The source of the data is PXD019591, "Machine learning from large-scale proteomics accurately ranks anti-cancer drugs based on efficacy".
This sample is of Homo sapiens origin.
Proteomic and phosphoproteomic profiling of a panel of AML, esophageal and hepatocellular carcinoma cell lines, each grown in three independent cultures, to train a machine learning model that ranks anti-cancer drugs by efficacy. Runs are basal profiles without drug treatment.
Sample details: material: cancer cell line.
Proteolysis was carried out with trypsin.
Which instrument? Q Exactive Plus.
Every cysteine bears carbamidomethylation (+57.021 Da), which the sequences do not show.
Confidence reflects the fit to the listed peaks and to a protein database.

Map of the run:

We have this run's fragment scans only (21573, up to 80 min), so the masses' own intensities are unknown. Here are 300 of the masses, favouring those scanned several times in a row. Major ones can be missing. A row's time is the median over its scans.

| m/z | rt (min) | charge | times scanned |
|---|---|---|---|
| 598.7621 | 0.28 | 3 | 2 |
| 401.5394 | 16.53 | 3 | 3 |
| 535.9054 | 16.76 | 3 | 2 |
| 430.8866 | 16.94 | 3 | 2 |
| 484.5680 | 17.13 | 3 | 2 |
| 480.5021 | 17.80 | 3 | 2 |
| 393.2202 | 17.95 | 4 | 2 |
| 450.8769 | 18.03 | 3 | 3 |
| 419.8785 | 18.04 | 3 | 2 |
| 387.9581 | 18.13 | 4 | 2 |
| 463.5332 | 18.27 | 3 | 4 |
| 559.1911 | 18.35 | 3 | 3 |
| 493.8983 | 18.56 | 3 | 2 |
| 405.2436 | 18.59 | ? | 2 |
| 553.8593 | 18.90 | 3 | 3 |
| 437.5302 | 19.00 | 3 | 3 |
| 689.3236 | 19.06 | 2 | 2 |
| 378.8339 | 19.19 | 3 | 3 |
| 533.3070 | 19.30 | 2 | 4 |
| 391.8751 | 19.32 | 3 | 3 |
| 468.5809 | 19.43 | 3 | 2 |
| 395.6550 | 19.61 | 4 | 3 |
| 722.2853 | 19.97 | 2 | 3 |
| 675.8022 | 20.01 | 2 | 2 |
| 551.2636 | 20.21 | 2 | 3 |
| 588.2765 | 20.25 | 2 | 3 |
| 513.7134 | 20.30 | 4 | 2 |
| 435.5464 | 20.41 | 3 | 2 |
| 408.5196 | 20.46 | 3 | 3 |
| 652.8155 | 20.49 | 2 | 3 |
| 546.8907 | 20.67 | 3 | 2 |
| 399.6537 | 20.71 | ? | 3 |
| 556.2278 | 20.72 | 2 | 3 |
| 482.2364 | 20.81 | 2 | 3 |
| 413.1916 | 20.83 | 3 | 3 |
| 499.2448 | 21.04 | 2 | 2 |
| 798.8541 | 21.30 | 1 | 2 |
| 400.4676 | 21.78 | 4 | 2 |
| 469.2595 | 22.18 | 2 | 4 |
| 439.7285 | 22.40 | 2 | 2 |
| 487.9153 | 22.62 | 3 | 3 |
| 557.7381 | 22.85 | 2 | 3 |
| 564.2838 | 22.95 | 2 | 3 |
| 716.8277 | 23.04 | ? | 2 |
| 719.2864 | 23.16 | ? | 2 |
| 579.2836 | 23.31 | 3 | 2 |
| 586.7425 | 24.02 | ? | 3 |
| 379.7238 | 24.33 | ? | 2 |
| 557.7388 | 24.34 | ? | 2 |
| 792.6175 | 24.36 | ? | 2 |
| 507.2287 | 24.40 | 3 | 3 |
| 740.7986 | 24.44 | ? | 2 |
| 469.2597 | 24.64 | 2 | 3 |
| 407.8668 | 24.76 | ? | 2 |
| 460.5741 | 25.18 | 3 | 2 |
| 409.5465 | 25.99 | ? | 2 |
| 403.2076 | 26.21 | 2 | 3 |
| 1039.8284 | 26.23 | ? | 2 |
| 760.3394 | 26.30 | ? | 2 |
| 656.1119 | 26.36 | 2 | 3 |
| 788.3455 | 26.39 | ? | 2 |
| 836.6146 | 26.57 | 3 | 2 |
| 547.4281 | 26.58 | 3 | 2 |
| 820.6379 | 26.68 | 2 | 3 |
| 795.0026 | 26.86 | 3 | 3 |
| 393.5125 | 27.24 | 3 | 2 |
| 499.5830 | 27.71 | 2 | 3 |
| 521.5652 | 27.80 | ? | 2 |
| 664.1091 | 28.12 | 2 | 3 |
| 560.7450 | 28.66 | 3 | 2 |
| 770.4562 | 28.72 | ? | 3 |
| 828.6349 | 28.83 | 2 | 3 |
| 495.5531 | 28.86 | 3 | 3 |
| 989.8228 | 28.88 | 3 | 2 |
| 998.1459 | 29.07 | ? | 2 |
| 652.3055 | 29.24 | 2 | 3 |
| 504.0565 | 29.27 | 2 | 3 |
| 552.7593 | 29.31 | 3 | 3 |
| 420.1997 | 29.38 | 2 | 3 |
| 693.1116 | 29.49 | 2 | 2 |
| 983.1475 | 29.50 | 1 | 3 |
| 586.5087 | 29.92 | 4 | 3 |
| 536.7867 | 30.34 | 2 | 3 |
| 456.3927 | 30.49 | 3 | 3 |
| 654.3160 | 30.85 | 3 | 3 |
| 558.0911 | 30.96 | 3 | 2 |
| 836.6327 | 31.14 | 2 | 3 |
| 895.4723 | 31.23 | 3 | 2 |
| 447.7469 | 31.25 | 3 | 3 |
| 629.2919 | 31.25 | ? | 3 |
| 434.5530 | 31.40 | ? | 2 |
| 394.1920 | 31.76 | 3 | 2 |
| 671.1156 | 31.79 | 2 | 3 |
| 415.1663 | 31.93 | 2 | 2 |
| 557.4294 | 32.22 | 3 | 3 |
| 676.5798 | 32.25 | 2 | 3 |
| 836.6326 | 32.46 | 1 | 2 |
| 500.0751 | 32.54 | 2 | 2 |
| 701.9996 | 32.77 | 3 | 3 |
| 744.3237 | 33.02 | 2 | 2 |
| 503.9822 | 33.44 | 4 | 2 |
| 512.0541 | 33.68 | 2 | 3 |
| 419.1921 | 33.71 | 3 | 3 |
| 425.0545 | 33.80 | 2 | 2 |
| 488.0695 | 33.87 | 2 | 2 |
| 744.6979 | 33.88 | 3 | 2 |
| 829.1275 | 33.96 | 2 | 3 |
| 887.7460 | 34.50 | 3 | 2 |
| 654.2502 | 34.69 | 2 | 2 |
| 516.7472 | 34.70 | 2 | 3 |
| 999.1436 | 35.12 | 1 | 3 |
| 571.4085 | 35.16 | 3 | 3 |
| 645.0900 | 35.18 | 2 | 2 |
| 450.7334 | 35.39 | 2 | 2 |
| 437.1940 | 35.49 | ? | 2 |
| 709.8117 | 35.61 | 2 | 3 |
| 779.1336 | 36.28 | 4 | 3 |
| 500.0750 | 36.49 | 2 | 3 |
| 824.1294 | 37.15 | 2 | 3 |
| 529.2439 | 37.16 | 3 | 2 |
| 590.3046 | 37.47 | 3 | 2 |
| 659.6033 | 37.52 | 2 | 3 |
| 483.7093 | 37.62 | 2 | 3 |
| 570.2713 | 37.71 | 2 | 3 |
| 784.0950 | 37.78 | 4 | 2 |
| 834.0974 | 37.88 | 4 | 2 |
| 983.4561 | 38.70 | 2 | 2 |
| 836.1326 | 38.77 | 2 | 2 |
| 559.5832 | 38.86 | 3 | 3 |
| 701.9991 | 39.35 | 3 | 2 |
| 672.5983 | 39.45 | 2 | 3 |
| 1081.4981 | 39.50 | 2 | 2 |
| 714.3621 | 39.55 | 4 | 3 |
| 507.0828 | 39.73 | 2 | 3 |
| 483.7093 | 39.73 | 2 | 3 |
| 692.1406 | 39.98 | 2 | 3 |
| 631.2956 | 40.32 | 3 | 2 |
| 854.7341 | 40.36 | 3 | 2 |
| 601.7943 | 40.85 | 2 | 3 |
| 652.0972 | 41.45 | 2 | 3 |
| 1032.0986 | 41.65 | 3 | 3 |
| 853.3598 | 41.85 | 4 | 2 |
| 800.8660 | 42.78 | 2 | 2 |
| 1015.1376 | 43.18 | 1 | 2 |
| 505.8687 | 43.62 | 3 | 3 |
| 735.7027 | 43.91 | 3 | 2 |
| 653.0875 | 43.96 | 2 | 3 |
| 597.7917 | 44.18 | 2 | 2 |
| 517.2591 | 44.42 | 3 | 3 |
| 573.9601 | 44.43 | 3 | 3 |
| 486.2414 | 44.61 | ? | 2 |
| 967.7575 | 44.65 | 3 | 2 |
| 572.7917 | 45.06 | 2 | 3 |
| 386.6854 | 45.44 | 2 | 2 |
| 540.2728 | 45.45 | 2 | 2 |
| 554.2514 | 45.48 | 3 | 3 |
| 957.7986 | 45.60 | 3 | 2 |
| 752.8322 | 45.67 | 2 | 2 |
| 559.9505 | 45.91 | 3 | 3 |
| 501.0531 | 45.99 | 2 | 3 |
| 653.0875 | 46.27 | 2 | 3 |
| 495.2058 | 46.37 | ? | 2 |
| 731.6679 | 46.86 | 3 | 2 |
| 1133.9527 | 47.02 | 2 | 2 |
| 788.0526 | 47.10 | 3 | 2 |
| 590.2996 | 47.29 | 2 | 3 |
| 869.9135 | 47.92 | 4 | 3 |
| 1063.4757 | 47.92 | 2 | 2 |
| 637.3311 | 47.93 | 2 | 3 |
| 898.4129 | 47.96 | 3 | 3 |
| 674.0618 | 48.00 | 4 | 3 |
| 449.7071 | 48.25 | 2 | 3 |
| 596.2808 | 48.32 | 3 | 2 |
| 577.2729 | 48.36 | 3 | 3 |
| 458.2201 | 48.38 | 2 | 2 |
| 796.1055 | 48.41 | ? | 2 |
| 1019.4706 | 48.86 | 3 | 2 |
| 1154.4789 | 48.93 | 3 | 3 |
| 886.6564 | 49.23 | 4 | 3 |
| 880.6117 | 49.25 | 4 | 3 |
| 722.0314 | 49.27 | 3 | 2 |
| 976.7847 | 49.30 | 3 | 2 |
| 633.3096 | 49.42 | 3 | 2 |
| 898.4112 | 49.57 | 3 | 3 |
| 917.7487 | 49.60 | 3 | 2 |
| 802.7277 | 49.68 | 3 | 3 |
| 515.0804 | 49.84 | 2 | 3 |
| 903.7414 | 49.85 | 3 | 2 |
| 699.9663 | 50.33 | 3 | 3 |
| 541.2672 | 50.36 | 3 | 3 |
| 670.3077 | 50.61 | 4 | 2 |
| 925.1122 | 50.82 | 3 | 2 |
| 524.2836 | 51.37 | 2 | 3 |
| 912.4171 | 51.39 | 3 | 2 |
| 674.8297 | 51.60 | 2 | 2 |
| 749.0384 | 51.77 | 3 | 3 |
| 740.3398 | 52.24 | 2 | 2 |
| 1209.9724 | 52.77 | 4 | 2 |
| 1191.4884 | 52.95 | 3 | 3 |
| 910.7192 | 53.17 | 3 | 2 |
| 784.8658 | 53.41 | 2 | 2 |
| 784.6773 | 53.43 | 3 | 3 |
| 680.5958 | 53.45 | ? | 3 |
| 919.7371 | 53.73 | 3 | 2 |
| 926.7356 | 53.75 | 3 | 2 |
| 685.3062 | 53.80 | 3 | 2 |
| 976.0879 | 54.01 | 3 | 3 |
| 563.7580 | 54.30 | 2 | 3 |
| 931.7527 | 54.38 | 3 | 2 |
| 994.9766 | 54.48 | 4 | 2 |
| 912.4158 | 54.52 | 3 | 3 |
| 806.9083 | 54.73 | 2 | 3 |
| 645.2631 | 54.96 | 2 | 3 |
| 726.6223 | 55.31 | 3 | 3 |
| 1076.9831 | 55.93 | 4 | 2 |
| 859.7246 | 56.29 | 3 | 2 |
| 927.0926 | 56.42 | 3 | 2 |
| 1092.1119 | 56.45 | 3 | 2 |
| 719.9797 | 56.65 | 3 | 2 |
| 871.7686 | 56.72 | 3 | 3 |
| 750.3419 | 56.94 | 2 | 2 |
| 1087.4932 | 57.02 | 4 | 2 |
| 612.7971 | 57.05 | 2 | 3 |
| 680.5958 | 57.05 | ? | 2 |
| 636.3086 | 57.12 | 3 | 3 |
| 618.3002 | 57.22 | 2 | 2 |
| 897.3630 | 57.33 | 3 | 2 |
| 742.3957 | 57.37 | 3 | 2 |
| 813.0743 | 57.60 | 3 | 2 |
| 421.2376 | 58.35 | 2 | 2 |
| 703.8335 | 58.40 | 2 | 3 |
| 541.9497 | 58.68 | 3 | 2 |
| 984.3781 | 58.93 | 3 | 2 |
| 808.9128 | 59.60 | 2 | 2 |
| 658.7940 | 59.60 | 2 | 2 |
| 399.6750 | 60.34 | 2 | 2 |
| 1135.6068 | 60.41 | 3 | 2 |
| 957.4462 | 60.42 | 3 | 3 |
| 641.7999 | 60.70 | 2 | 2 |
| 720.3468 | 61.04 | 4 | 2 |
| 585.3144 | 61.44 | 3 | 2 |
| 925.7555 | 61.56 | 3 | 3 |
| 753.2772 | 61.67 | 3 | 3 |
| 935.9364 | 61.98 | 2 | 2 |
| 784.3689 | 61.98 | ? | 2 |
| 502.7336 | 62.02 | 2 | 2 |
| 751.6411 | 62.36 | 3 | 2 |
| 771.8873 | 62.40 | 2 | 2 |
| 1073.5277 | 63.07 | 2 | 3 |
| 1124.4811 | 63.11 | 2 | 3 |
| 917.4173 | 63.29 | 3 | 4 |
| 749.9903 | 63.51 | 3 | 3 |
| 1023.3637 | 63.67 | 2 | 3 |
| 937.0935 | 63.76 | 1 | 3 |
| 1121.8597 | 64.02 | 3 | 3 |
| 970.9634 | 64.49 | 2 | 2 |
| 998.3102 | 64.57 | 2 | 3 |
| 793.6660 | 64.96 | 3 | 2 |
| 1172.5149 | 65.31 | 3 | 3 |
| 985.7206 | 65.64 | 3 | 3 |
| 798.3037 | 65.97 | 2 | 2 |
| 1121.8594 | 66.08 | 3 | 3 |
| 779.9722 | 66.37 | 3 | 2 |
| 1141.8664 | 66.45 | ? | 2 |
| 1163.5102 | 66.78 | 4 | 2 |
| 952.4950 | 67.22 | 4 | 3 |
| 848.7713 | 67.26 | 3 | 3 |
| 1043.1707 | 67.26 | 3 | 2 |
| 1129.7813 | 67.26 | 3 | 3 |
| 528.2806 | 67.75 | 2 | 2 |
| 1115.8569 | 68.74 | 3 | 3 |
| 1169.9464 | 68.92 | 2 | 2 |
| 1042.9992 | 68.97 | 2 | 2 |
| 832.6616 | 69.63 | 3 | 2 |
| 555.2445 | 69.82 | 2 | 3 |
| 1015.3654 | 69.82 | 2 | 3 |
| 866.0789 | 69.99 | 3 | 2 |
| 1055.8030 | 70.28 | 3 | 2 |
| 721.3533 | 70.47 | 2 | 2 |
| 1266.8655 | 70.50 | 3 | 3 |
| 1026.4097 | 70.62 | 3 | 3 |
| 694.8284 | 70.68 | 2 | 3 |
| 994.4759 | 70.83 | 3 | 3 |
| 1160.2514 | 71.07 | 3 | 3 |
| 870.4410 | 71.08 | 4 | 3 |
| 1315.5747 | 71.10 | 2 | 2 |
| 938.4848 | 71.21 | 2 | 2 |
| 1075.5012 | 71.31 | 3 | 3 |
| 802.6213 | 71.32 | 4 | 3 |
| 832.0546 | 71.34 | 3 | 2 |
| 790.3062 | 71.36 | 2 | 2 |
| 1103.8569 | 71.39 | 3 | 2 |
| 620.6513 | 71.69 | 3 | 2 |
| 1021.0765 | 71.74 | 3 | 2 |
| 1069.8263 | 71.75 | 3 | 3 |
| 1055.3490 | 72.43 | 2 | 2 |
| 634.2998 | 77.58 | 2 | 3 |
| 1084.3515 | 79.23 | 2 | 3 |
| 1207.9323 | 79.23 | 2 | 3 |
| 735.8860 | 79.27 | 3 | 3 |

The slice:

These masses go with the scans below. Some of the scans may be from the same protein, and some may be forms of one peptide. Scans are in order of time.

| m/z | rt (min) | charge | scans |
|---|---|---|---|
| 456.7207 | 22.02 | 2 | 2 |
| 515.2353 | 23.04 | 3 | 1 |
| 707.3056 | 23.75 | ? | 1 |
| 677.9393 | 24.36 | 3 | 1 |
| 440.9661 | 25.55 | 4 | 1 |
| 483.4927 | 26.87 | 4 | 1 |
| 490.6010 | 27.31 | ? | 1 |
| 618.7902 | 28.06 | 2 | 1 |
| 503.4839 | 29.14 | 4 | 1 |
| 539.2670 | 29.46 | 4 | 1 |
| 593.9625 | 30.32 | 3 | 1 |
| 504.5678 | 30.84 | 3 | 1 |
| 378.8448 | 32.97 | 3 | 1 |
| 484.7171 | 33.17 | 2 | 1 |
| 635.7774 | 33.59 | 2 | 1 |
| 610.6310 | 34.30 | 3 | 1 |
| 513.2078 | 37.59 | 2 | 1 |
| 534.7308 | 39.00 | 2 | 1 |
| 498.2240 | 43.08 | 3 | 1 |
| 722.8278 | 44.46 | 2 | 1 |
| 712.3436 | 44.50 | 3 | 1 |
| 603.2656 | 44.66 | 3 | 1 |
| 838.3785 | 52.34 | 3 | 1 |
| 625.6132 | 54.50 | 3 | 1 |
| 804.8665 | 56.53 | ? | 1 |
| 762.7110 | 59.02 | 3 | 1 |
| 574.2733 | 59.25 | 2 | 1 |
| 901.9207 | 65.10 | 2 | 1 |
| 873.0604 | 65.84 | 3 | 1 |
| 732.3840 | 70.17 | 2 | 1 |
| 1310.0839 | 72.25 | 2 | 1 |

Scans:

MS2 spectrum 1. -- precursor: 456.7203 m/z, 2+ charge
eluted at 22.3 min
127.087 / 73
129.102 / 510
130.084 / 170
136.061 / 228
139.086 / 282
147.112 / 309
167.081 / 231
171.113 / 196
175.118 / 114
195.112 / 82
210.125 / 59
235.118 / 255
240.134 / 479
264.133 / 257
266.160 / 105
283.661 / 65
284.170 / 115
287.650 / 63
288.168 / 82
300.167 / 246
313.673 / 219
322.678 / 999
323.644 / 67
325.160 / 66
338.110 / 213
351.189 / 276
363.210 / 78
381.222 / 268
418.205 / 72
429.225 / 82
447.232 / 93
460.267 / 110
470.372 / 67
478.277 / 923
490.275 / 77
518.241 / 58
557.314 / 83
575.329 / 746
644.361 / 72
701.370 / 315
Proposed sequence: LGS(ph)PPPHK [99%]
Protein: Switch-associated protein 70 (SWAP70, Q9UH65)
Peak labels: {"129.102": "y1-H2O", "130.084": "y1-NH3", "147.112": "y1", "171.113": "b2", "195.112": "internal-PP", "235.118": "internal-PH", "240.134": "b3-H3PO4", "266.160": "y2-H2O", "284.170": "y2", "288.168": "y5^2", "322.678": "y6-H3PO4^2", "338.110": "b3", "351.189": "y7-H3PO4^2", "363.210": "y3-H2O", "381.222": "y3", "429.225": "internal-PPPH", "460.267": "y4-H2O", "478.277": "y4", "575.329": "y5", "701.370": "y7-H3PO4"}

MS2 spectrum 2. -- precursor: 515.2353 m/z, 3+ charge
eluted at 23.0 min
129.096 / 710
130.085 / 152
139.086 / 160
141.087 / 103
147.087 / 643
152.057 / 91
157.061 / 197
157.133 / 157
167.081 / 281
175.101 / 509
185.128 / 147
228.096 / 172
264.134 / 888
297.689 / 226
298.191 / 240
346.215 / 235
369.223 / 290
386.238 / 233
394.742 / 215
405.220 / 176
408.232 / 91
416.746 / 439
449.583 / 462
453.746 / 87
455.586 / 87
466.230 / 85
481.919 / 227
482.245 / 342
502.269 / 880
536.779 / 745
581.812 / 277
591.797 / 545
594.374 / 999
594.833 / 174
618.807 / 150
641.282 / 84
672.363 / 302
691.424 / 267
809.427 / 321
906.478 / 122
Proposed sequence: SSAQS(ph)PPHSAGAPAAK [75%]; SS(ph)AQSPPHSAGAPAAK [10%]; S(ph)SAQSPPHSAGAPAAK [5%]
The site of the modification is ambiguous.
Protein: Histone-lysine N-methyltransferase 2C (KMT2C, Q8NEZ4)
Peak labels, assuming the first: {"130.085": "y1-NH3", "157.061": "b2-H2O", "228.096": "b3-H2O", "386.238": "y4", "405.220": "y9^2", "453.746": "y10^2", "502.269": "y11^2", "536.779": "y12-H3PO4^2", "641.282": "y13-NH3^2", "672.363": "y8", "809.427": "y9", "906.478": "y10"}

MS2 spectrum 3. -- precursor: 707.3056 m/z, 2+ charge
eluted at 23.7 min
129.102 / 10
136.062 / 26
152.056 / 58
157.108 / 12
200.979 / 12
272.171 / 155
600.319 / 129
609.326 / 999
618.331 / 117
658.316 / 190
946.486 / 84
Proposed sequence: RERAST(ph)S(ph)PPPR [30%]; RERAS(ph)TS(ph)PPPR [20%]
The site of the modification is ambiguous.
Protein: Isoform 2 of Trinucleotide repeat-containing gene 18 protein (TNRC18, O15417-2), if the peptide is right
Peak labels, assuming the first: {"157.108": "y1-H2O", "272.171": "y2", "600.319": "b5", "658.316": "prec-H3PO4^2"}

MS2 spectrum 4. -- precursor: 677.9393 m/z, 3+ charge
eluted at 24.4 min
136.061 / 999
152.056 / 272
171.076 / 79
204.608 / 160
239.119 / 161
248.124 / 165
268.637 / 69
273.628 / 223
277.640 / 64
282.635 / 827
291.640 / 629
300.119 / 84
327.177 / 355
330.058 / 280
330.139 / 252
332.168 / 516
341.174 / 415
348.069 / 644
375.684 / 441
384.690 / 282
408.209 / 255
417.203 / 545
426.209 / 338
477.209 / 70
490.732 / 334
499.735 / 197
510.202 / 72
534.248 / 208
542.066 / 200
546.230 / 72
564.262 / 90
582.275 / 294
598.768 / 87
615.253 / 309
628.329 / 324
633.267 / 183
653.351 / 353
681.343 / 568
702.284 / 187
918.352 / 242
Proposed sequence: RGGHSSVST(ph)ESESSSFHSS [35%]; RGGHSSVS(ph)TESESSSFHSS [25%]; RGGHSSVSTES(ph)ESSSFHSS [25%]; RGGHSSVSTESESSS(ph)FHSS [5%]
The site of the modification is ambiguous.
Protein: C-X-C chemokine receptor type 4 (CXCR4, P61073)
Peak labels, assuming the first: {"204.608": "b4^2", "239.119": "b5-H2O^2", "248.124": "b5^2", "282.635": "b6-H2O^2", "291.640": "b6^2", "330.139": "y3", "332.168": "b7-H2O^2", "341.174": "b7^2", "375.684": "b8-H2O^2", "384.690": "b8^2", "408.209": "b4", "426.209": "b9-H3PO4^2", "477.209": "y4", "490.732": "b10-H3PO4^2", "534.248": "b11-H3PO4^2", "546.230": "y5-H2O", "564.262": "b6-H2O", "582.275": "b6", "598.768": "b12-H3PO4^2", "633.267": "y6-H2O", "681.343": "b7"}

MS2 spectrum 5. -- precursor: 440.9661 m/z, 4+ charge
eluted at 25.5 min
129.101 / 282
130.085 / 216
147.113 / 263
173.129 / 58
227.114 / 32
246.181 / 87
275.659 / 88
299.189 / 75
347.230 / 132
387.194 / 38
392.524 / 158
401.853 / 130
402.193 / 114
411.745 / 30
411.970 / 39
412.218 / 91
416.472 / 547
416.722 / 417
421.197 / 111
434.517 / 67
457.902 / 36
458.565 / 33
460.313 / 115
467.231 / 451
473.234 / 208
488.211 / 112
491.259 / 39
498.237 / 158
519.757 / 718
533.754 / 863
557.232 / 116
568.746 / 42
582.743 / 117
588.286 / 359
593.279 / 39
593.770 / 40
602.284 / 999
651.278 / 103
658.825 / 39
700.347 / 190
Proposed sequence: SREDS(ph)QRPGAHLTVK [98%]
Protein: Heterogeneous nuclear ribonucleoprotein A1 (HNRNPA1, P09651) (or a close relative)
Peak labels: {"129.101": "y1-H2O", "130.085": "y1-NH3", "147.113": "y1", "227.114": "b2-NH3", "246.181": "y2", "299.189": "y5^2", "347.230": "y3", "411.745": "y8^2", "416.472": "prec-H3PO4^4", "416.722": "prec-H3PO4^4 iso1", "421.197": "b7-H3PO4^2", "434.517": "b11^3", "460.313": "y4", "488.211": "b4", "498.237": "b9-H3PO4^2", "533.754": "b10-H3PO4^2", "557.232": "b5-H3PO4", "582.743": "b10^2", "602.284": "b11-H3PO4^2", "651.278": "b11^2", "658.825": "b12-H3PO4^2"}

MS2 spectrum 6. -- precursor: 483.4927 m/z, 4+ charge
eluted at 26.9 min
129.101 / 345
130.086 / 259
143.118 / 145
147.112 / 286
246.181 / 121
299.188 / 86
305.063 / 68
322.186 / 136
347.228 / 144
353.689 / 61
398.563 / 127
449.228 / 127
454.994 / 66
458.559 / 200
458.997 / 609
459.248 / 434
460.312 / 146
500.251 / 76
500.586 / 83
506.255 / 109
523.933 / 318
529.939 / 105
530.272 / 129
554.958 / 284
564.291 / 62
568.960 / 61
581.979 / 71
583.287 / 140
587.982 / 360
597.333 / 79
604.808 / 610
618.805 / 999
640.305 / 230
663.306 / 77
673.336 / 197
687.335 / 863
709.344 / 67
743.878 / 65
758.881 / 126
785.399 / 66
Against scan 5, the neutral mass is about 170.11 Da heavier. The peaks in common include that scan's y1, y2, y3, y4 and y5^2.
Proposed sequence: AVS(ph)REDSQRPGAHLTVK [95%]
Protein: Heterogeneous nuclear ribonucleoprotein A1 (HNRNPA1, P09651) (or a close relative)
Peak labels: {"129.101": "y1-H2O", "130.086": "y1-NH3", "143.118": "a2", "147.112": "y1", "246.181": "y2", "299.188": "y5^2", "322.186": "internal-AHL", "347.228": "y3", "398.563": "y11^3", "458.997": "prec-H3PO4^4", "459.248": "prec-H3PO4^4 iso1", "460.312": "y4", "506.255": "b9-H3PO4^2", "583.287": "b11-H3PO4^2", "618.805": "b12-H3PO4^2", "640.305": "b6-H3PO4", "687.335": "b13-H3PO4^2", "743.878": "b14-H3PO4^2"}

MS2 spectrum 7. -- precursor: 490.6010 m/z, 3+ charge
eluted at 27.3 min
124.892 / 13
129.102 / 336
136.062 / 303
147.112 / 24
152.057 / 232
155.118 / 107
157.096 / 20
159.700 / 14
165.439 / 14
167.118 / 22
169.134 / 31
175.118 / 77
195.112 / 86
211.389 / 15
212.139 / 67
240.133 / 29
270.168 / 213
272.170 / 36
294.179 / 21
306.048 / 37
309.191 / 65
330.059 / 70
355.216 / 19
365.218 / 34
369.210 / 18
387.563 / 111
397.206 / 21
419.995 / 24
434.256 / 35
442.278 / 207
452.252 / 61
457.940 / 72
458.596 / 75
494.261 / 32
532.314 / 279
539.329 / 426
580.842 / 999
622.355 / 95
Proposed sequence: T(ph)KPPVAEKPPVAR [99%]
Protein: NHS-like protein 2 (NHSL2, Q5HYW2)
Peak labels: {"167.118": "internal-PP-CO", "175.118": "y1", "195.112": "internal-PP", "212.139": "b2-H3PO4", "270.168": "y5^2", "294.179": "internal-PPV", "309.191": "b3-H3PO4", "355.216": "y10^3", "365.218": "internal-PPVA", "387.563": "y11^3", "397.206": "internal-PVAE", "434.256": "y8^2", "442.278": "y4", "452.252": "internal-EKPP", "457.940": "prec-H3PO4^3", "494.261": "internal-PPVAE", "532.314": "y10^2", "539.329": "y5", "580.842": "y11^2", "622.355": "internal-PPVAEK"}

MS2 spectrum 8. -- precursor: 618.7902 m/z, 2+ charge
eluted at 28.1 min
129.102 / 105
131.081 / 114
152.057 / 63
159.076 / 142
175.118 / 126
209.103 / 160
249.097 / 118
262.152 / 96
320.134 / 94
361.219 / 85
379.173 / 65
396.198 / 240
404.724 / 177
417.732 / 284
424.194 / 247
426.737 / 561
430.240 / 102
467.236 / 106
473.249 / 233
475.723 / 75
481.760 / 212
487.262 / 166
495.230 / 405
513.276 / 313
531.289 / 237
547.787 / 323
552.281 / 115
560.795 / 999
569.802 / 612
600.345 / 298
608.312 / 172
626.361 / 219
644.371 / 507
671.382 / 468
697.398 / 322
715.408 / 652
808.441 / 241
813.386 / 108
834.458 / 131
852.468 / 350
Proposed sequence: SAQHALTS(ph)VSR [90%]; SAQHALT(ph)SVSR [5%]
The site of the modification is ambiguous.
Protein: C-X-C chemokine receptor type 4 (CXCR4, P61073)
Peak labels, assuming the first: {"131.081": "a2", "159.076": "b2", "175.118": "y1", "209.103": "internal-HA", "262.152": "y2", "361.219": "y3", "396.198": "a4", "424.194": "b4", "426.737": "y8-H3PO4^2", "430.240": "y4-H3PO4", "467.236": "a5", "475.723": "y8^2", "495.230": "b5", "531.289": "y5-H3PO4", "569.802": "prec-H3PO4^2", "608.312": "b6", "644.371": "y6-H3PO4", "715.408": "y7-H3PO4", "813.386": "y7", "852.468": "y8-H3PO4"}

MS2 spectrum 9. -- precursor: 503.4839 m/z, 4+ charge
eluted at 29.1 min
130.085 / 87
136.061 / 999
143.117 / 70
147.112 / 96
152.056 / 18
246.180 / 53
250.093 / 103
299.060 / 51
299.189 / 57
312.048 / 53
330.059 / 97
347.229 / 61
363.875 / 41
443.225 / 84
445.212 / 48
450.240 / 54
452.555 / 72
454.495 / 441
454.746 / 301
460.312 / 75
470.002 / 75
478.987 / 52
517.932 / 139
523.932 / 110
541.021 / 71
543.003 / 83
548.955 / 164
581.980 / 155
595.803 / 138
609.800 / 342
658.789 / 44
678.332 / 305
Relative to scan 6, the neutral mass is about 79.96 Da heavier. Shared peaks include that scan's y1, y2, y3, y4 and y5^2.
Proposed sequence: AVS(ph)REDS(ph)QRPGAHLTVK [90%]
Protein: Heterogeneous nuclear ribonucleoprotein A1 (HNRNPA1, P09651) (or a close relative)
Peak labels: {"130.085": "y1-NH3", "143.117": "a2", "147.112": "y1", "246.180": "y2", "299.189": "y5^2", "347.229": "y3", "460.312": "y4", "478.987": "prec-H3PO4^4", "658.789": "b12-H3PO4^2"}

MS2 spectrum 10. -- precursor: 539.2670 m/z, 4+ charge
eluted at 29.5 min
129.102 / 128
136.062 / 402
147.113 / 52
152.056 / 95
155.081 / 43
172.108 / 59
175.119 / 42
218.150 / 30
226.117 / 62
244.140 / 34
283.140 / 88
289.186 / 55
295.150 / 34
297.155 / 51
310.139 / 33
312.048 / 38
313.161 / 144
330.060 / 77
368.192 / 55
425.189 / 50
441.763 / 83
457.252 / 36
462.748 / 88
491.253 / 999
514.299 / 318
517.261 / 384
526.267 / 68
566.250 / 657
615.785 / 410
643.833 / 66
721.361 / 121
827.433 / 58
Proposed sequence: RSS(ph)PSARPPDVPGQQPQAAK [90%]
Protein: E3 ubiquitin-protein ligase ZFP91 (ZFP91, Q96JP5)
Peak labels: {"129.102": "y1-H2O", "147.113": "y1", "155.081": "internal-PG", "218.150": "y2", "226.117": "internal-QP", "244.140": "b2", "283.140": "internal-PGQ", "289.186": "y3", "297.155": "internal-PQA", "310.139": "internal-PPD", "313.161": "b3-H3PO4", "368.192": "internal-PQAA", "462.748": "y9^2", "514.299": "y5", "517.261": "b10-H3PO4^2", "566.250": "b10^2", "615.785": "b11^2", "643.833": "b13-H3PO4^2", "827.433": "y8"}

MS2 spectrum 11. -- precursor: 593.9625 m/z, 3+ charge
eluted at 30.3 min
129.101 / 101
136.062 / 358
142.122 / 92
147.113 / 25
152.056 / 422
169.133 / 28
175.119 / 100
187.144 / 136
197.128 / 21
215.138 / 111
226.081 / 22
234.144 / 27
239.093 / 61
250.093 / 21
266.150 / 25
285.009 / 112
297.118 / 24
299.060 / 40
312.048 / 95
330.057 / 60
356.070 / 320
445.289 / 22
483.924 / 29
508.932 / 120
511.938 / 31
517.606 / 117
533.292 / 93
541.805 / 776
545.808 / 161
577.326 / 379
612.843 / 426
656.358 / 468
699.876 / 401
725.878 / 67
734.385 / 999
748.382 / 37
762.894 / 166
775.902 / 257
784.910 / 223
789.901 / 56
Proposed sequence: LTS(ph)SSAAPQRPISTQR [95%]
Protein: Microtubule-associated protein RP/EB family member 1 (MAPRE1, Q15691)
Peak labels: {"175.119": "y1", "187.144": "a2", "197.128": "b2-H2O", "215.138": "b2", "533.292": "y9-NH3^2", "541.805": "y9^2", "577.326": "y10^2", "612.843": "y11^2", "656.358": "y12^2", "699.876": "y13^2", "734.385": "y14-H3PO4^2", "784.910": "y15-H3PO4^2"}

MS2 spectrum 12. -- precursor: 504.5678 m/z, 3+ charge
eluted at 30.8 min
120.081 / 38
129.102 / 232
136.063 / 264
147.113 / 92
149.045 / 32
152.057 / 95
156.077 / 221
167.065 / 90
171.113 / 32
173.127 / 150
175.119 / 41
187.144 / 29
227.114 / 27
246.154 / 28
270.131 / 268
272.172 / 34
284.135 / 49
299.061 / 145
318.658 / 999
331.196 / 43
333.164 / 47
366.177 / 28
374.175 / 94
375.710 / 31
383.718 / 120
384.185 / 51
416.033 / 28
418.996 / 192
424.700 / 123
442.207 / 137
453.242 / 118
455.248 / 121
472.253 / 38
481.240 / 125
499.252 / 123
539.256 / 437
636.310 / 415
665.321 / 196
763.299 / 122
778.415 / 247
Proposed sequence: TPKDS(ph)PGIPPSAGAH [80%]; T(ph)PKDSPGIPPSAGAH [15%]
The site of the modification is ambiguous.
Protein: Ribosomal protein S6 kinase alpha-1 (RPS6KA1, Q15418)
Peak labels, assuming the first: {"156.077": "y1", "171.113": "a2", "227.114": "y2", "270.131": "y6^2", "284.135": "y3", "318.658": "y7^2", "333.164": "b7-H3PO4^2", "384.185": "internal-PSAGA", "442.207": "y5", "481.240": "internal-PPSAGA", "539.256": "y6", "636.310": "y7", "665.321": "b7-H3PO4", "763.299": "b7", "778.415": "b8-H3PO4"}

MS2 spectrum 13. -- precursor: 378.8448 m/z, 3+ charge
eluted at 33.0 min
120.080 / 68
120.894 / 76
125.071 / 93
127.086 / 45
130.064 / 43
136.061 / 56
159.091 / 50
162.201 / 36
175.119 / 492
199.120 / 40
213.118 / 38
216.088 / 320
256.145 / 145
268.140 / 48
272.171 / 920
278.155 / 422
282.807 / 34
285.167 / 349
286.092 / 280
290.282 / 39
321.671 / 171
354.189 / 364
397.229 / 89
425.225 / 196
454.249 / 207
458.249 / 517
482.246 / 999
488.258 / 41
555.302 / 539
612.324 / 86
Proposed sequence: RQS(ph)AGPWPR [99%]
Protein: RAS protein activator like-3 (RASAL3, Q86YV0)
Peak labels: {"159.091": "imm. W", "175.119": "y1", "213.118": "b4-H3PO4^2", "268.140": "b2-NH3", "272.171": "y2", "278.155": "y4^2", "285.167": "b2", "354.189": "b3-H3PO4", "425.225": "b4-H3PO4", "458.249": "y3", "482.246": "b5-H3PO4", "555.302": "y4", "612.324": "y5"}

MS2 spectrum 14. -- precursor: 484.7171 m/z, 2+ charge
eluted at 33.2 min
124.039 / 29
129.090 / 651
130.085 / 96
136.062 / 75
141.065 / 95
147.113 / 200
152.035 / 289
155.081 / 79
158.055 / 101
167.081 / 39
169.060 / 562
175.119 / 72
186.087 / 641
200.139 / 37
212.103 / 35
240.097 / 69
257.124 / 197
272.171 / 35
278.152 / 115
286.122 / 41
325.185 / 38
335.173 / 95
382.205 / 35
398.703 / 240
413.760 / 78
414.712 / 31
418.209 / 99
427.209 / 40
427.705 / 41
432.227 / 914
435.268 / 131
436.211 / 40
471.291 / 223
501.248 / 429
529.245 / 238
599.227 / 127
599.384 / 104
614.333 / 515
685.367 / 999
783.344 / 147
Proposed sequence: GQAIS(ph)PGMK [99%]
Protein: MAP kinase-activated protein kinase 3 (MAPKAPK3, Q16644)
Peak labels: {"130.085": "y1-NH3", "147.113": "y1", "155.081": "internal-PG", "169.060": "b2-NH3", "186.087": "b2", "240.097": "b3-NH3", "257.124": "b3", "278.152": "y2", "286.122": "internal-PGM", "335.173": "y3", "432.227": "y4", "501.248": "y5-H3PO4", "599.227": "y5", "614.333": "y6-H3PO4", "685.367": "y7-H3PO4", "783.344": "y7"}

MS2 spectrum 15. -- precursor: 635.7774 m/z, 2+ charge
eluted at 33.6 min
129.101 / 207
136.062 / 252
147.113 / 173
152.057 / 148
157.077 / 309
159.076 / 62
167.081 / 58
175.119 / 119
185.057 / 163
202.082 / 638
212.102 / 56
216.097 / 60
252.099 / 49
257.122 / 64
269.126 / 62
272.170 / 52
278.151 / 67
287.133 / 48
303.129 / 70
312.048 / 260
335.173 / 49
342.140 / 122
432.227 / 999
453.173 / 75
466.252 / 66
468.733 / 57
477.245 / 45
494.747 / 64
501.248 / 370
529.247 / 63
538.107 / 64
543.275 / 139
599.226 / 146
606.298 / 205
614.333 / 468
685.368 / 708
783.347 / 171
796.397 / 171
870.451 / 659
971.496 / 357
Compared with scan 14, this peptide measures about 302.12 Da heavier. Shared peaks include that scan's y1, y2, y3, y4, y5 and y7.
Proposed sequence: SNTGQAIS(ph)PGMK [99%]
Protein: MAP kinase-activated protein kinase 3 (MAPKAPK3, Q16644)
Peak labels: {"129.101": "y1-H2O", "147.113": "y1", "159.076": "internal-TG", "185.057": "b2-NH3", "202.082": "b2", "216.097": "internal-NT", "257.122": "internal-GQA", "269.126": "internal-TGQ-H2O", "278.151": "y2", "287.133": "internal-TGQ", "303.129": "b3", "335.173": "y3", "342.140": "b4-H2O", "432.227": "y4", "501.248": "y5-H3PO4", "543.275": "y11-H3PO4^2", "599.226": "y5", "614.333": "y6-H3PO4", "685.368": "y7-H3PO4", "783.347": "y7", "870.451": "y9-H3PO4", "971.496": "y10-H3PO4"}

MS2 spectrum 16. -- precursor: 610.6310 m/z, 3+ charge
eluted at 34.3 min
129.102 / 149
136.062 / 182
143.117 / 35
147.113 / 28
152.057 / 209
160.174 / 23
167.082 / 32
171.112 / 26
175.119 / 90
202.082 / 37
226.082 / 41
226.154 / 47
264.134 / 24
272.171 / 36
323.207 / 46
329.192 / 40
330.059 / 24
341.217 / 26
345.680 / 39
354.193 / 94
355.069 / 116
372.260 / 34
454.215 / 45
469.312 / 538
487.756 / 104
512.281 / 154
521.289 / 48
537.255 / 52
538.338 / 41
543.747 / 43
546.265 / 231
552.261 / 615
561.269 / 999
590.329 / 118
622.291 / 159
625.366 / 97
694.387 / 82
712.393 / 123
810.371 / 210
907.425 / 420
Proposed sequence: LGEHGQLDGLSSS(ph)PPKK [90%]
Protein: UBX domain-containing protein 7 (UBXN7, O94888)
Peak labels: {"129.102": "y1-H2O", "143.117": "a2", "147.113": "y1", "171.112": "b2", "323.207": "internal-PPK", "372.260": "y3", "454.215": "b9^2", "469.312": "y4", "538.338": "y5-H3PO4", "622.291": "b6", "625.366": "y6-H3PO4", "712.393": "y7-H3PO4", "810.371": "y7", "907.425": "b9"}

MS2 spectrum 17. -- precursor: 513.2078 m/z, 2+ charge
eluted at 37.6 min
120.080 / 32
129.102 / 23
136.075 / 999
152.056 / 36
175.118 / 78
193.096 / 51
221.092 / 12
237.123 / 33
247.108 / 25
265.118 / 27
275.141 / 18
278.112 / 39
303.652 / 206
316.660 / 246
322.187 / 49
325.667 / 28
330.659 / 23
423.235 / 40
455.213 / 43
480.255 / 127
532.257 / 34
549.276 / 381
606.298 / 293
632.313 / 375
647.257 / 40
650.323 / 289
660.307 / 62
Proposed sequence: GGYTS(ph)GTFR [99%]
Protein: DNA replication licensing factor MCM3 (MCM3, P25205)
Peak labels: {"120.080": "imm. F", "136.075": "imm. Y", "175.118": "y1", "193.096": "internal-GY-CO", "221.092": "internal-GY", "237.123": "internal-YT-CO", "247.108": "internal-YT-H2O", "265.118": "internal-YT", "275.141": "y5-H3PO4^2", "278.112": "b3", "322.187": "y2", "325.667": "y6-H3PO4^2", "423.235": "y3", "480.255": "y4", "549.276": "y5-H3PO4", "647.257": "y5", "650.323": "y6-H3PO4"}

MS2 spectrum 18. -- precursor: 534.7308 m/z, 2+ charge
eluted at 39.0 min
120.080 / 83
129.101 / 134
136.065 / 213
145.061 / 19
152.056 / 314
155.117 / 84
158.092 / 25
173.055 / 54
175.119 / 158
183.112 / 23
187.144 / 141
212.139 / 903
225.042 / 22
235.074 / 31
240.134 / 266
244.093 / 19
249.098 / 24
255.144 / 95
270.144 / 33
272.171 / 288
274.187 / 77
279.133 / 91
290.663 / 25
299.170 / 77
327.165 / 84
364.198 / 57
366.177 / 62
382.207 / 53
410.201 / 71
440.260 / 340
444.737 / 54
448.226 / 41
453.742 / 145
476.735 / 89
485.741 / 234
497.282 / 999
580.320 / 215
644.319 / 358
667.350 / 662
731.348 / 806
Proposed sequence: GS(ph)LSM(ox)GPAPR [99%]
Protein: RAS protein activator like-3 (RASAL3, Q86YV0)
Peak labels: {"158.092": "y1-NH3", "175.119": "y1", "235.074": "internal-SM(ox)", "240.134": "b3-H3PO4", "255.144": "y2-NH3", "272.171": "y2", "327.165": "b4-H3PO4", "366.177": "y7^2", "440.260": "y4", "485.741": "prec-H3PO4^2", "497.282": "y5", "580.320": "y6-CH4SO", "644.319": "y6", "667.350": "y7-CH4SO", "731.348": "y7"}

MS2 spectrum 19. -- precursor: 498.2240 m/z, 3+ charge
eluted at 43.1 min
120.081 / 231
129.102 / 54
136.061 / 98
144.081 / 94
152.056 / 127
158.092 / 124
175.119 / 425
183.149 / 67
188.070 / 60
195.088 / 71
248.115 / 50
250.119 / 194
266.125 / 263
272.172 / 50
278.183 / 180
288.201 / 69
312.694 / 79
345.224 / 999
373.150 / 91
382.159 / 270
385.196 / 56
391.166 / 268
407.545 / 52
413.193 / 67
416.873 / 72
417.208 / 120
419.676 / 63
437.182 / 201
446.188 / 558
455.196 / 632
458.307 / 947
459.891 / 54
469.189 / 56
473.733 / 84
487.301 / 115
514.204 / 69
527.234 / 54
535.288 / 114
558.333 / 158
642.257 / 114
Proposed sequence: AGHFNDES(ph)PLGLR [99%]
Protein: Rho guanine nucleotide exchange factor 2 (ARHGEF2, Q92974)
Peak labels: {"120.081": "imm. F", "158.092": "y1-NH3", "175.119": "y1", "195.088": "internal-GH", "248.115": "b3-H2O", "266.125": "b3", "278.183": "y5^2", "288.201": "y2", "312.694": "y6-H3PO4^2", "345.224": "y3", "385.196": "a4", "413.193": "b4", "458.307": "y4", "469.189": "b9-H3PO4^2", "514.204": "internal-HFND", "527.234": "b5", "642.257": "b6"}

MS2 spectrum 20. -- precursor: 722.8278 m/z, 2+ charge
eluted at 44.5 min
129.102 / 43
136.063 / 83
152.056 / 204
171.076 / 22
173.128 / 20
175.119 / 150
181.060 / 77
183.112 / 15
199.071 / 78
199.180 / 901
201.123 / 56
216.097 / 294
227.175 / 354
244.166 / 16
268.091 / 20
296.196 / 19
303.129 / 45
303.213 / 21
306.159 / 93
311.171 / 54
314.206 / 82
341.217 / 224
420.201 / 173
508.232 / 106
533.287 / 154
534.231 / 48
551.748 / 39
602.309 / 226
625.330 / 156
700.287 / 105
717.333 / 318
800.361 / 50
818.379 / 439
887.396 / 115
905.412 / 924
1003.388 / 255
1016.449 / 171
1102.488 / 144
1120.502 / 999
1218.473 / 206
Proposed sequence: ILSQSTDS(ph)LNMR [99%]
Protein: Rho guanine nucleotide exchange factor 2 (ARHGEF2, Q92974)
Peak labels: {"173.128": "internal-LS-CO", "175.119": "y1", "183.112": "internal-LS-H2O", "199.180": "a2", "201.123": "internal-LS", "216.097": "internal-SQ", "227.175": "b2", "296.196": "b3-H2O", "303.129": "internal-SQS", "306.159": "y2", "314.206": "b3", "420.201": "y3", "533.287": "y4", "602.309": "y5-H3PO4", "700.287": "y5", "717.333": "y6-H3PO4", "818.379": "y7-H3PO4", "905.412": "y8-H3PO4", "1003.388": "y8", "1120.502": "y10-H3PO4", "1218.473": "y10"}

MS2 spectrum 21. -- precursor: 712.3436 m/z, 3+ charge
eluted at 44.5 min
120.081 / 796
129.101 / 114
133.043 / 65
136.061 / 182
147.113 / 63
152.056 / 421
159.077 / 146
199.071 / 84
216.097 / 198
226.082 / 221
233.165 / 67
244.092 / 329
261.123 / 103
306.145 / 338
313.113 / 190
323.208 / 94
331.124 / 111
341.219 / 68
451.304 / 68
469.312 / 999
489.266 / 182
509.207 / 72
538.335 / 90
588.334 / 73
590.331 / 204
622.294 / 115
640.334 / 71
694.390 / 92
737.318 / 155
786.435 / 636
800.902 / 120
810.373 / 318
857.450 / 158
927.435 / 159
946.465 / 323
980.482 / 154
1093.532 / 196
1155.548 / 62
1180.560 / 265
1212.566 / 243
Compared with scan 16, this peptide measures about 305.14 Da heavier. Recurring here: scan 16's y1, y4 and y7. Moved by the same mass: scan 16's b6 to 927.435 (b9 here), b9 to 1212.566 (b12 here).
Proposed sequence: TGFLGEHGQLDGLSSS(ph)PPKK [85%]
Protein: UBX domain-containing protein 7 (UBXN7, O94888)
Peak labels: {"120.081": "imm. F", "129.101": "y1-H2O", "147.113": "y1", "159.077": "b2", "306.145": "b3", "323.208": "internal-PPK", "451.304": "y4-H2O", "469.312": "y4", "538.335": "y5-H3PO4", "810.373": "y7", "927.435": "b9", "980.482": "y9", "1155.548": "b11", "1212.566": "b12"}

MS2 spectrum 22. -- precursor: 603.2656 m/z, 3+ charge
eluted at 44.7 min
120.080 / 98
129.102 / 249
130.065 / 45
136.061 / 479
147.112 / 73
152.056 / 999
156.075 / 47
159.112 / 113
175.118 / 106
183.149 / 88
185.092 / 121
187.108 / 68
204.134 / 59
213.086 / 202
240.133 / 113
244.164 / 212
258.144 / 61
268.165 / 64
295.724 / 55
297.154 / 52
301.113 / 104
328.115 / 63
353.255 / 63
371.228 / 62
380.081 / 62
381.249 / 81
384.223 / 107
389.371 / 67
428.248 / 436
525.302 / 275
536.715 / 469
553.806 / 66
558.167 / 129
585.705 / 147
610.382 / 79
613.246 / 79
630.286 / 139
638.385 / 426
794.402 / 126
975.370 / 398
Proposed sequence: KELGPLPDDDDMAS(ph)PK [99%]
Protein: Protein polybromo-1 (PBRM1, Q86U86)
Peak labels: {"129.102": "y1-H2O", "147.112": "y1", "185.092": "internal-PD-CO", "213.086": "internal-PD", "240.133": "b2-H2O", "244.164": "y2", "258.144": "b2", "268.165": "internal-LGP", "328.115": "internal-PDD", "371.228": "b3", "381.249": "internal-LGPL", "384.223": "y4-H3PO4", "428.248": "b4", "525.302": "b5", "536.715": "y10-H3PO4^2", "558.167": "internal-PDDDD", "585.705": "y10^2", "613.246": "y5", "630.286": "y6-H3PO4", "638.385": "b6", "975.370": "y9-H3PO4"}

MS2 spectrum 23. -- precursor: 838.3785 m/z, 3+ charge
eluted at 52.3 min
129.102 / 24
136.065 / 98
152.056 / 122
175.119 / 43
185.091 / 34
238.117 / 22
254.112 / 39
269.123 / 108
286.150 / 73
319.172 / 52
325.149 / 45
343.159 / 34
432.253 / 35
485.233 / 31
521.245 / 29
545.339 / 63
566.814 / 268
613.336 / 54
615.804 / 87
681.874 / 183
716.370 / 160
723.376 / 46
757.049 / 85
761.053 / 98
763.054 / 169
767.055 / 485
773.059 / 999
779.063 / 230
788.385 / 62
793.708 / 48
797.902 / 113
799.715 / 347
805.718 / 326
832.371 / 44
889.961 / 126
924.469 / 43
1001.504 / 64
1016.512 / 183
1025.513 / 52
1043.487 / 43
Proposed sequence: ERPSS(ph)AIYPSDSFRQS(ph)LLGSR [55%]; ERPS(ph)SAIYPSDSFRQS(ph)LLGSR [25%]; ERPSS(ph)AIYPSDS(ph)FRQSLLGSR [10%]; ERPS(ph)SAIYPSDS(ph)FRQSLLGSR [5%]
The site of the modification is ambiguous.
Protein: Rho guanine nucleotide exchange factor 2 (ARHGEF2, Q92974)
Peak labels, assuming the first: {"175.119": "y1", "269.123": "b2-NH3", "286.150": "b2", "319.172": "y3", "432.253": "y4", "545.339": "y5", "566.814": "y10-H3PO4^2", "615.804": "y10^2", "716.370": "y13-H3PO4^2", "723.376": "b7-H3PO4", "788.385": "b14-H3PO4^2", "797.902": "y14-H3PO4^2", "805.718": "prec-H3PO4^3", "832.371": "prec-H2O^3", "889.961": "y16-H3PO4^2"}

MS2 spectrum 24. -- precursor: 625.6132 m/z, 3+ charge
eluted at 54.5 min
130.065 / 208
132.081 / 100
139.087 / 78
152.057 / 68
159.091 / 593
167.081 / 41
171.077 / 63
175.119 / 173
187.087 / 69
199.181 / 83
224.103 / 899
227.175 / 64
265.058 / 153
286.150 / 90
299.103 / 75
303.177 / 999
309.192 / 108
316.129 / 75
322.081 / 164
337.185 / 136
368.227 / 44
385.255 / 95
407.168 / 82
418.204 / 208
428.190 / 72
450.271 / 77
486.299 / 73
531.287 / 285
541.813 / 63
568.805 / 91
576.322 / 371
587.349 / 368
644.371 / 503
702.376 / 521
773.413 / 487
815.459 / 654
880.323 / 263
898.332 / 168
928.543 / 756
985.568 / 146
Proposed sequence: DRSS(ph)TTSTWELLDQR [30%]; DRS(ph)STTSTWELLDQR [25%]; DRSST(ph)TSTWELLDQR [15%]; DRSSTTS(ph)TWELLDQR [15%]
The site of the modification is ambiguous.
Protein: Probable cysteine--tRNA ligase, mitochondrial (CARS2, Q9HA77), if the peptide is right
Peak labels, assuming the first: {"159.091": "imm. W", "175.119": "y1", "286.150": "y2-NH3", "303.177": "y2", "418.204": "y3", "428.190": "b4-H3PO4", "531.287": "y4", "644.371": "y5", "773.413": "y6", "898.332": "b8-H2O"}

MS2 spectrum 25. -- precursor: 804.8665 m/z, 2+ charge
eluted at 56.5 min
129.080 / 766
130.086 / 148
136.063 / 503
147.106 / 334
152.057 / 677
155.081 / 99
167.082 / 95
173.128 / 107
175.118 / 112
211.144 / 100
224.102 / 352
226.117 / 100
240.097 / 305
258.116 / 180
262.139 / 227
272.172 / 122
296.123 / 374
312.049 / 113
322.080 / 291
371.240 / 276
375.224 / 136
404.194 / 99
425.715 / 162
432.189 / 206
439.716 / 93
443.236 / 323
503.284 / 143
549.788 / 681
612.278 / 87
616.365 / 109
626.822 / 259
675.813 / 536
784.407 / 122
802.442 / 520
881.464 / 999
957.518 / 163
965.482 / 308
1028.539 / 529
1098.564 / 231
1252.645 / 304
Proposed sequence: (pyro)-QPSPGPT(ph)PPPFPGNR [75%]; (pyro)-QPS(ph)PGPTPPPFPGNR [15%]
The site of the modification is ambiguous.
Protein: WAS/WASL-interacting protein family member 1 (WIPF1, O43516)
Peak labels, assuming the first: {"175.118": "y1", "296.123": "b3", "432.189": "b5-H2O", "443.236": "y4", "784.407": "y7", "881.464": "y8"}

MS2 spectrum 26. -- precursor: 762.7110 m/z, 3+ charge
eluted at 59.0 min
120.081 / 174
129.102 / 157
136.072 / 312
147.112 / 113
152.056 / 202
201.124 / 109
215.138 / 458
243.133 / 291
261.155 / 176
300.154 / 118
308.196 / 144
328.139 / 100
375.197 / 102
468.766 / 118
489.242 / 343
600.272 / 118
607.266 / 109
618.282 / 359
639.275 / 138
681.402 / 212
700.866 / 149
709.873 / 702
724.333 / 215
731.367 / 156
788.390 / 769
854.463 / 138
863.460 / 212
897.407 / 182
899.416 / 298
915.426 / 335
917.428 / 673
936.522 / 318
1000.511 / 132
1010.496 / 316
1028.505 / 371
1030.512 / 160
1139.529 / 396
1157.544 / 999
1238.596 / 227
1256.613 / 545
Proposed sequence: no reliable match

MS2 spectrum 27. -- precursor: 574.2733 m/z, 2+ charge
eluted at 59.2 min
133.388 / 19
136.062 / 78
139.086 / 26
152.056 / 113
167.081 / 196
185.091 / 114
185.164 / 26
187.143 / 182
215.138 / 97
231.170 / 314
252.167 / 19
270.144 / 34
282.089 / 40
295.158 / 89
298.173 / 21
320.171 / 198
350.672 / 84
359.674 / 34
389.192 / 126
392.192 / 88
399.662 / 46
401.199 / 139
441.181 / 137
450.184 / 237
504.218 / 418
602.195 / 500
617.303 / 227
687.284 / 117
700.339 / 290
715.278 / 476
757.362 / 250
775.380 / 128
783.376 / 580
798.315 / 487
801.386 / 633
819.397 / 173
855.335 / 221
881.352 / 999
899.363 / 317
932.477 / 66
Proposed sequence: RYS(ph)DLTTLV [99%]
Protein: DNA replication licensing factor MCM3 (MCM3, P25205)
Peak labels: {"187.143": "internal-LT-CO", "215.138": "internal-LT", "231.170": "y2", "320.171": "b2", "359.674": "b6-H3PO4^2", "389.192": "b3-H3PO4", "399.662": "b6-H2O^2", "450.184": "b7-H2O^2", "504.218": "b4-H3PO4", "602.195": "b4", "617.303": "b5-H3PO4", "687.284": "a5", "715.278": "b5", "798.315": "b6-H2O", "819.397": "b7-H3PO4", "899.363": "b7-H2O", "932.477": "b8-H3PO4"}

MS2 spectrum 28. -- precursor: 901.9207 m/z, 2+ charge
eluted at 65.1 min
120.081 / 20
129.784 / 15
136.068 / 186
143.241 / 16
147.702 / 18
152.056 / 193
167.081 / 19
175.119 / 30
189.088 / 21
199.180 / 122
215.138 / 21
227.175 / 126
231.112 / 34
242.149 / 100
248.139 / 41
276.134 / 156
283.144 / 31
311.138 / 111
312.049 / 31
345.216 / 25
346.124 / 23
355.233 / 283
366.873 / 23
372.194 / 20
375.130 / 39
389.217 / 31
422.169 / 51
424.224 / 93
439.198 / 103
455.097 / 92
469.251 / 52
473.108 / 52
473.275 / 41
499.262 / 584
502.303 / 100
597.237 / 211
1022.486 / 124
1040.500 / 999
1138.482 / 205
Proposed sequence: LLQFYPSLEDPASS(ph)R [45%]; LLQFYPSLEDPAS(ph)SR [45%]
The site of the modification is ambiguous.
Protein: Linker for activation of T-cells family member 2 (LAT2, Q9GZY6)
Peak labels, assuming the first: {"120.081": "imm. F", "175.119": "y1", "199.180": "a2", "227.175": "b2", "242.149": "internal-LQ", "248.139": "internal-QF-CO", "276.134": "internal-QF", "283.144": "internal-FY-CO", "311.138": "internal-FY", "355.233": "b3", "389.217": "internal-LQF", "439.198": "internal-QFY", "499.262": "y5-H3PO4", "502.303": "b4", "597.237": "y5", "1040.500": "y10-H3PO4", "1138.482": "y10"}

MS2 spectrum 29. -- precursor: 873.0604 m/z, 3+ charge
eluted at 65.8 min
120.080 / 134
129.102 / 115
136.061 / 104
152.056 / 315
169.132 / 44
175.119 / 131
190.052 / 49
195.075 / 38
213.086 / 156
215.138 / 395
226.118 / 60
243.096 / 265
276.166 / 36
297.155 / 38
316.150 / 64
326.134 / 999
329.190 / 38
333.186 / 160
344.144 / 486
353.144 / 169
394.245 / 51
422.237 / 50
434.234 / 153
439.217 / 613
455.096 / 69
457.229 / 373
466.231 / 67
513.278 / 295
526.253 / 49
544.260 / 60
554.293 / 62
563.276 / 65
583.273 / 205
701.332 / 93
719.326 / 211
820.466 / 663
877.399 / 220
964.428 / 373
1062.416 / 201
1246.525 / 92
Proposed sequence: (ac)-AETLSGLGDSGAAGAAALSSASS(ph)ETGTR [45%]; (ac)-AETLSGLGDSGAAGAAALSSAS(ph)SETGTR [45%]
The site of the modification is ambiguous.
Protein: Scaffold attachment factor B1 (SAFB, Q15424)
Peak labels, assuming the first: {"175.119": "y1", "215.138": "internal-TL", "243.096": "b2", "276.166": "y2", "316.150": "a3", "326.134": "b3-H2O", "333.186": "y3", "344.144": "b3", "434.234": "y4", "439.217": "b4-H2O", "457.229": "b4", "526.253": "b5-H2O", "544.260": "b5", "563.276": "y5", "583.273": "b6-H2O", "719.326": "y7-H3PO4", "877.399": "y9-H3PO4", "964.428": "y10-H3PO4", "1062.416": "y10", "1246.525": "y12"}

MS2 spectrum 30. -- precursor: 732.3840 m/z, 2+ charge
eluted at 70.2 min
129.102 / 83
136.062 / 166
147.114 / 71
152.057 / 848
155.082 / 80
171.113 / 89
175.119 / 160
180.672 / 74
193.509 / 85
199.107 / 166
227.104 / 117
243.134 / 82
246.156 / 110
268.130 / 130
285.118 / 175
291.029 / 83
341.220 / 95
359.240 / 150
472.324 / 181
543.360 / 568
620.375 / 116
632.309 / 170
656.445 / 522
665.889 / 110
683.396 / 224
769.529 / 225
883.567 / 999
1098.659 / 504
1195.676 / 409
Proposed sequence: TPS(ph)SQNLLALLAR [85%]; T(ph)PSSQNLLALLAR [10%]
The site of the modification is ambiguous.
Protein: Serine/threonine-protein kinase ULK1 (ULK1, O75385)
Peak labels, assuming the first: {"171.113": "a2", "175.119": "y1", "199.107": "b2", "246.156": "y2", "268.130": "b3-H3PO4", "341.220": "internal-NLL", "359.240": "y3", "472.324": "y4", "543.360": "y5", "656.445": "y6", "683.396": "prec-H3PO4^2", "769.529": "y7", "883.567": "y8", "1098.659": "y10"}

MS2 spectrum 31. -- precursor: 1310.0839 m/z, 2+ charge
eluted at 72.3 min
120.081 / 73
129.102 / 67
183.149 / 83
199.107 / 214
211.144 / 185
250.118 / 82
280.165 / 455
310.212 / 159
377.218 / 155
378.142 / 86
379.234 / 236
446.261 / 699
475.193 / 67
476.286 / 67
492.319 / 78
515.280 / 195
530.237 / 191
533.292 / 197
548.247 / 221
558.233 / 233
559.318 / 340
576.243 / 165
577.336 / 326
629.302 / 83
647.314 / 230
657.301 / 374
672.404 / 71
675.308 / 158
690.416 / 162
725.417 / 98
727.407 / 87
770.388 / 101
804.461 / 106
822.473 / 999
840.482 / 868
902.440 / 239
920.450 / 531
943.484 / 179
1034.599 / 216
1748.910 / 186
Proposed sequence: no reliable match

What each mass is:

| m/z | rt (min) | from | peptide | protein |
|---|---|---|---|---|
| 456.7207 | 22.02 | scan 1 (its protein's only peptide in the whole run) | LGS(ph)PPPHK | SWAP70 (rests on one peptide) |
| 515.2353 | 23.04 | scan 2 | SSAQS(ph)PPHSAGAPAAK (site uncertain) | KMT2C |
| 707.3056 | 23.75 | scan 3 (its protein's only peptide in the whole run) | RERAST(ph)S(ph)PPPR (only a guess) | TNRC18, if the peptide is right (rests on one peptide) |
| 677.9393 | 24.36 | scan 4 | RGGHSSVST(ph)ESESSSFHSS (site uncertain) | CXCR4 |
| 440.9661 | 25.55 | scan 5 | SREDS(ph)QRPGAHLTVK | HNRNPA1 (or a close relative) |
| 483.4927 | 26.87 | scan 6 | AVS(ph)REDSQRPGAHLTVK | HNRNPA1 (or a close relative) |
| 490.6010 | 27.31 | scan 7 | T(ph)KPPVAEKPPVAR | NHSL2 |
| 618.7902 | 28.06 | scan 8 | SAQHALTS(ph)VSR (site uncertain) | CXCR4 |
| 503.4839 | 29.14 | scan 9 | AVS(ph)REDS(ph)QRPGAHLTVK | HNRNPA1 (or a close relative) |
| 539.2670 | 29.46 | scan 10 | RSS(ph)PSARPPDVPGQQPQAAK | ZFP91 |
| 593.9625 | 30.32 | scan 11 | LTS(ph)SSAAPQRPISTQR | MAPRE1 |
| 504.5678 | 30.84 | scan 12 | TPKDS(ph)PGIPPSAGAH (site uncertain) | RPS6KA1 |
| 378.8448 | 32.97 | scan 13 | RQS(ph)AGPWPR | RASAL3 |
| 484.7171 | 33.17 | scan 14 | GQAIS(ph)PGMK | MAPKAPK3 |
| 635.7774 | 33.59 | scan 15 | SNTGQAIS(ph)PGMK | MAPKAPK3 |
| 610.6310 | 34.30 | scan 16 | LGEHGQLDGLSSS(ph)PPKK | UBXN7 |
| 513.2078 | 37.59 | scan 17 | GGYTS(ph)GTFR | MCM3 |
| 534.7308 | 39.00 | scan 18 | GS(ph)LSM(ox)GPAPR | RASAL3 |
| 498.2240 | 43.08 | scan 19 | AGHFNDES(ph)PLGLR | ARHGEF2 |
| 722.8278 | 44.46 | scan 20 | ILSQSTDS(ph)LNMR | ARHGEF2 |
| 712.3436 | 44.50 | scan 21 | TGFLGEHGQLDGLSSS(ph)PPKK | UBXN7 |
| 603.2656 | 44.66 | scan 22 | KELGPLPDDDDMAS(ph)PK | PBRM1 |
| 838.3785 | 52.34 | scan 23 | ERPSS(ph)AIYPSDSFRQS(ph)LLGSR (site uncertain) | ARHGEF2 |
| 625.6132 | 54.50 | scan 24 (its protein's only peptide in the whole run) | DRSS(ph)TTSTWELLDQR (only a guess) | CARS2, if the peptide is right (rests on one peptide) |
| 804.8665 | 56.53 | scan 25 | (pyro)-QPSPGPT(ph)PPPFPGNR (site uncertain) | WIPF1 |
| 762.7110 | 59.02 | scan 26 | unlabelled | - |
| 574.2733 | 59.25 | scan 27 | RYS(ph)DLTTLV | MCM3 |
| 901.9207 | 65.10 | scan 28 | LLQFYPSLEDPASS(ph)R (site uncertain) | LAT2 |
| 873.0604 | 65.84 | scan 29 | (ac)-AETLSGLGDSGAAGAAALSSASS(ph)ETGTR (site uncertain) | SAFB |
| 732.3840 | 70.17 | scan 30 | TPS(ph)SQNLLALLAR (site uncertain) | ULK1 |
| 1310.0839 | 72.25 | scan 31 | unlabelled | - |

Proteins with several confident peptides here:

- Scans 4 and 8: 2 peptides of C-X-C chemokine receptor type 4 (CXCR4, P61073). These scans cover residues 312-322 and 334-352 of its 352 residues.
- Scans 5, 6 and 9: 2 peptides of Heterogeneous nuclear ribonucleoprotein A1 (HNRNPA1, P09651). These scans cover residues 89-105 of its 372 residues. Each could also come from a close relative.
- Scans 13 and 18: 2 peptides of RAS protein activator like-3 (RASAL3, Q86YV0). These scans cover residues 829-837 and 840-849 of its 1011 residues.
- Scans 14 and 15: 2 peptides of MAP kinase-activated protein kinase 3 (MAPKAPK3, Q16644). These scans cover residues 244-255 of its 382 residues.
- Scans 16 and 21: 2 peptides of UBX domain-containing protein 7 (UBXN7, O94888). These scans cover residues 255-274 of its 489 residues.
- Scans 17 and 27: 2 peptides of DNA replication licensing factor MCM3 (MCM3, P25205). These scans cover residues 158-166 and 249-257 of its 808 residues.
- Scans 19, 20 and 23: 3 peptides of Rho guanine nucleotide exchange factor 2 (ARHGEF2, Q92974). These scans cover residues 118-138, 156-168 and 170-181 of its 986 residues.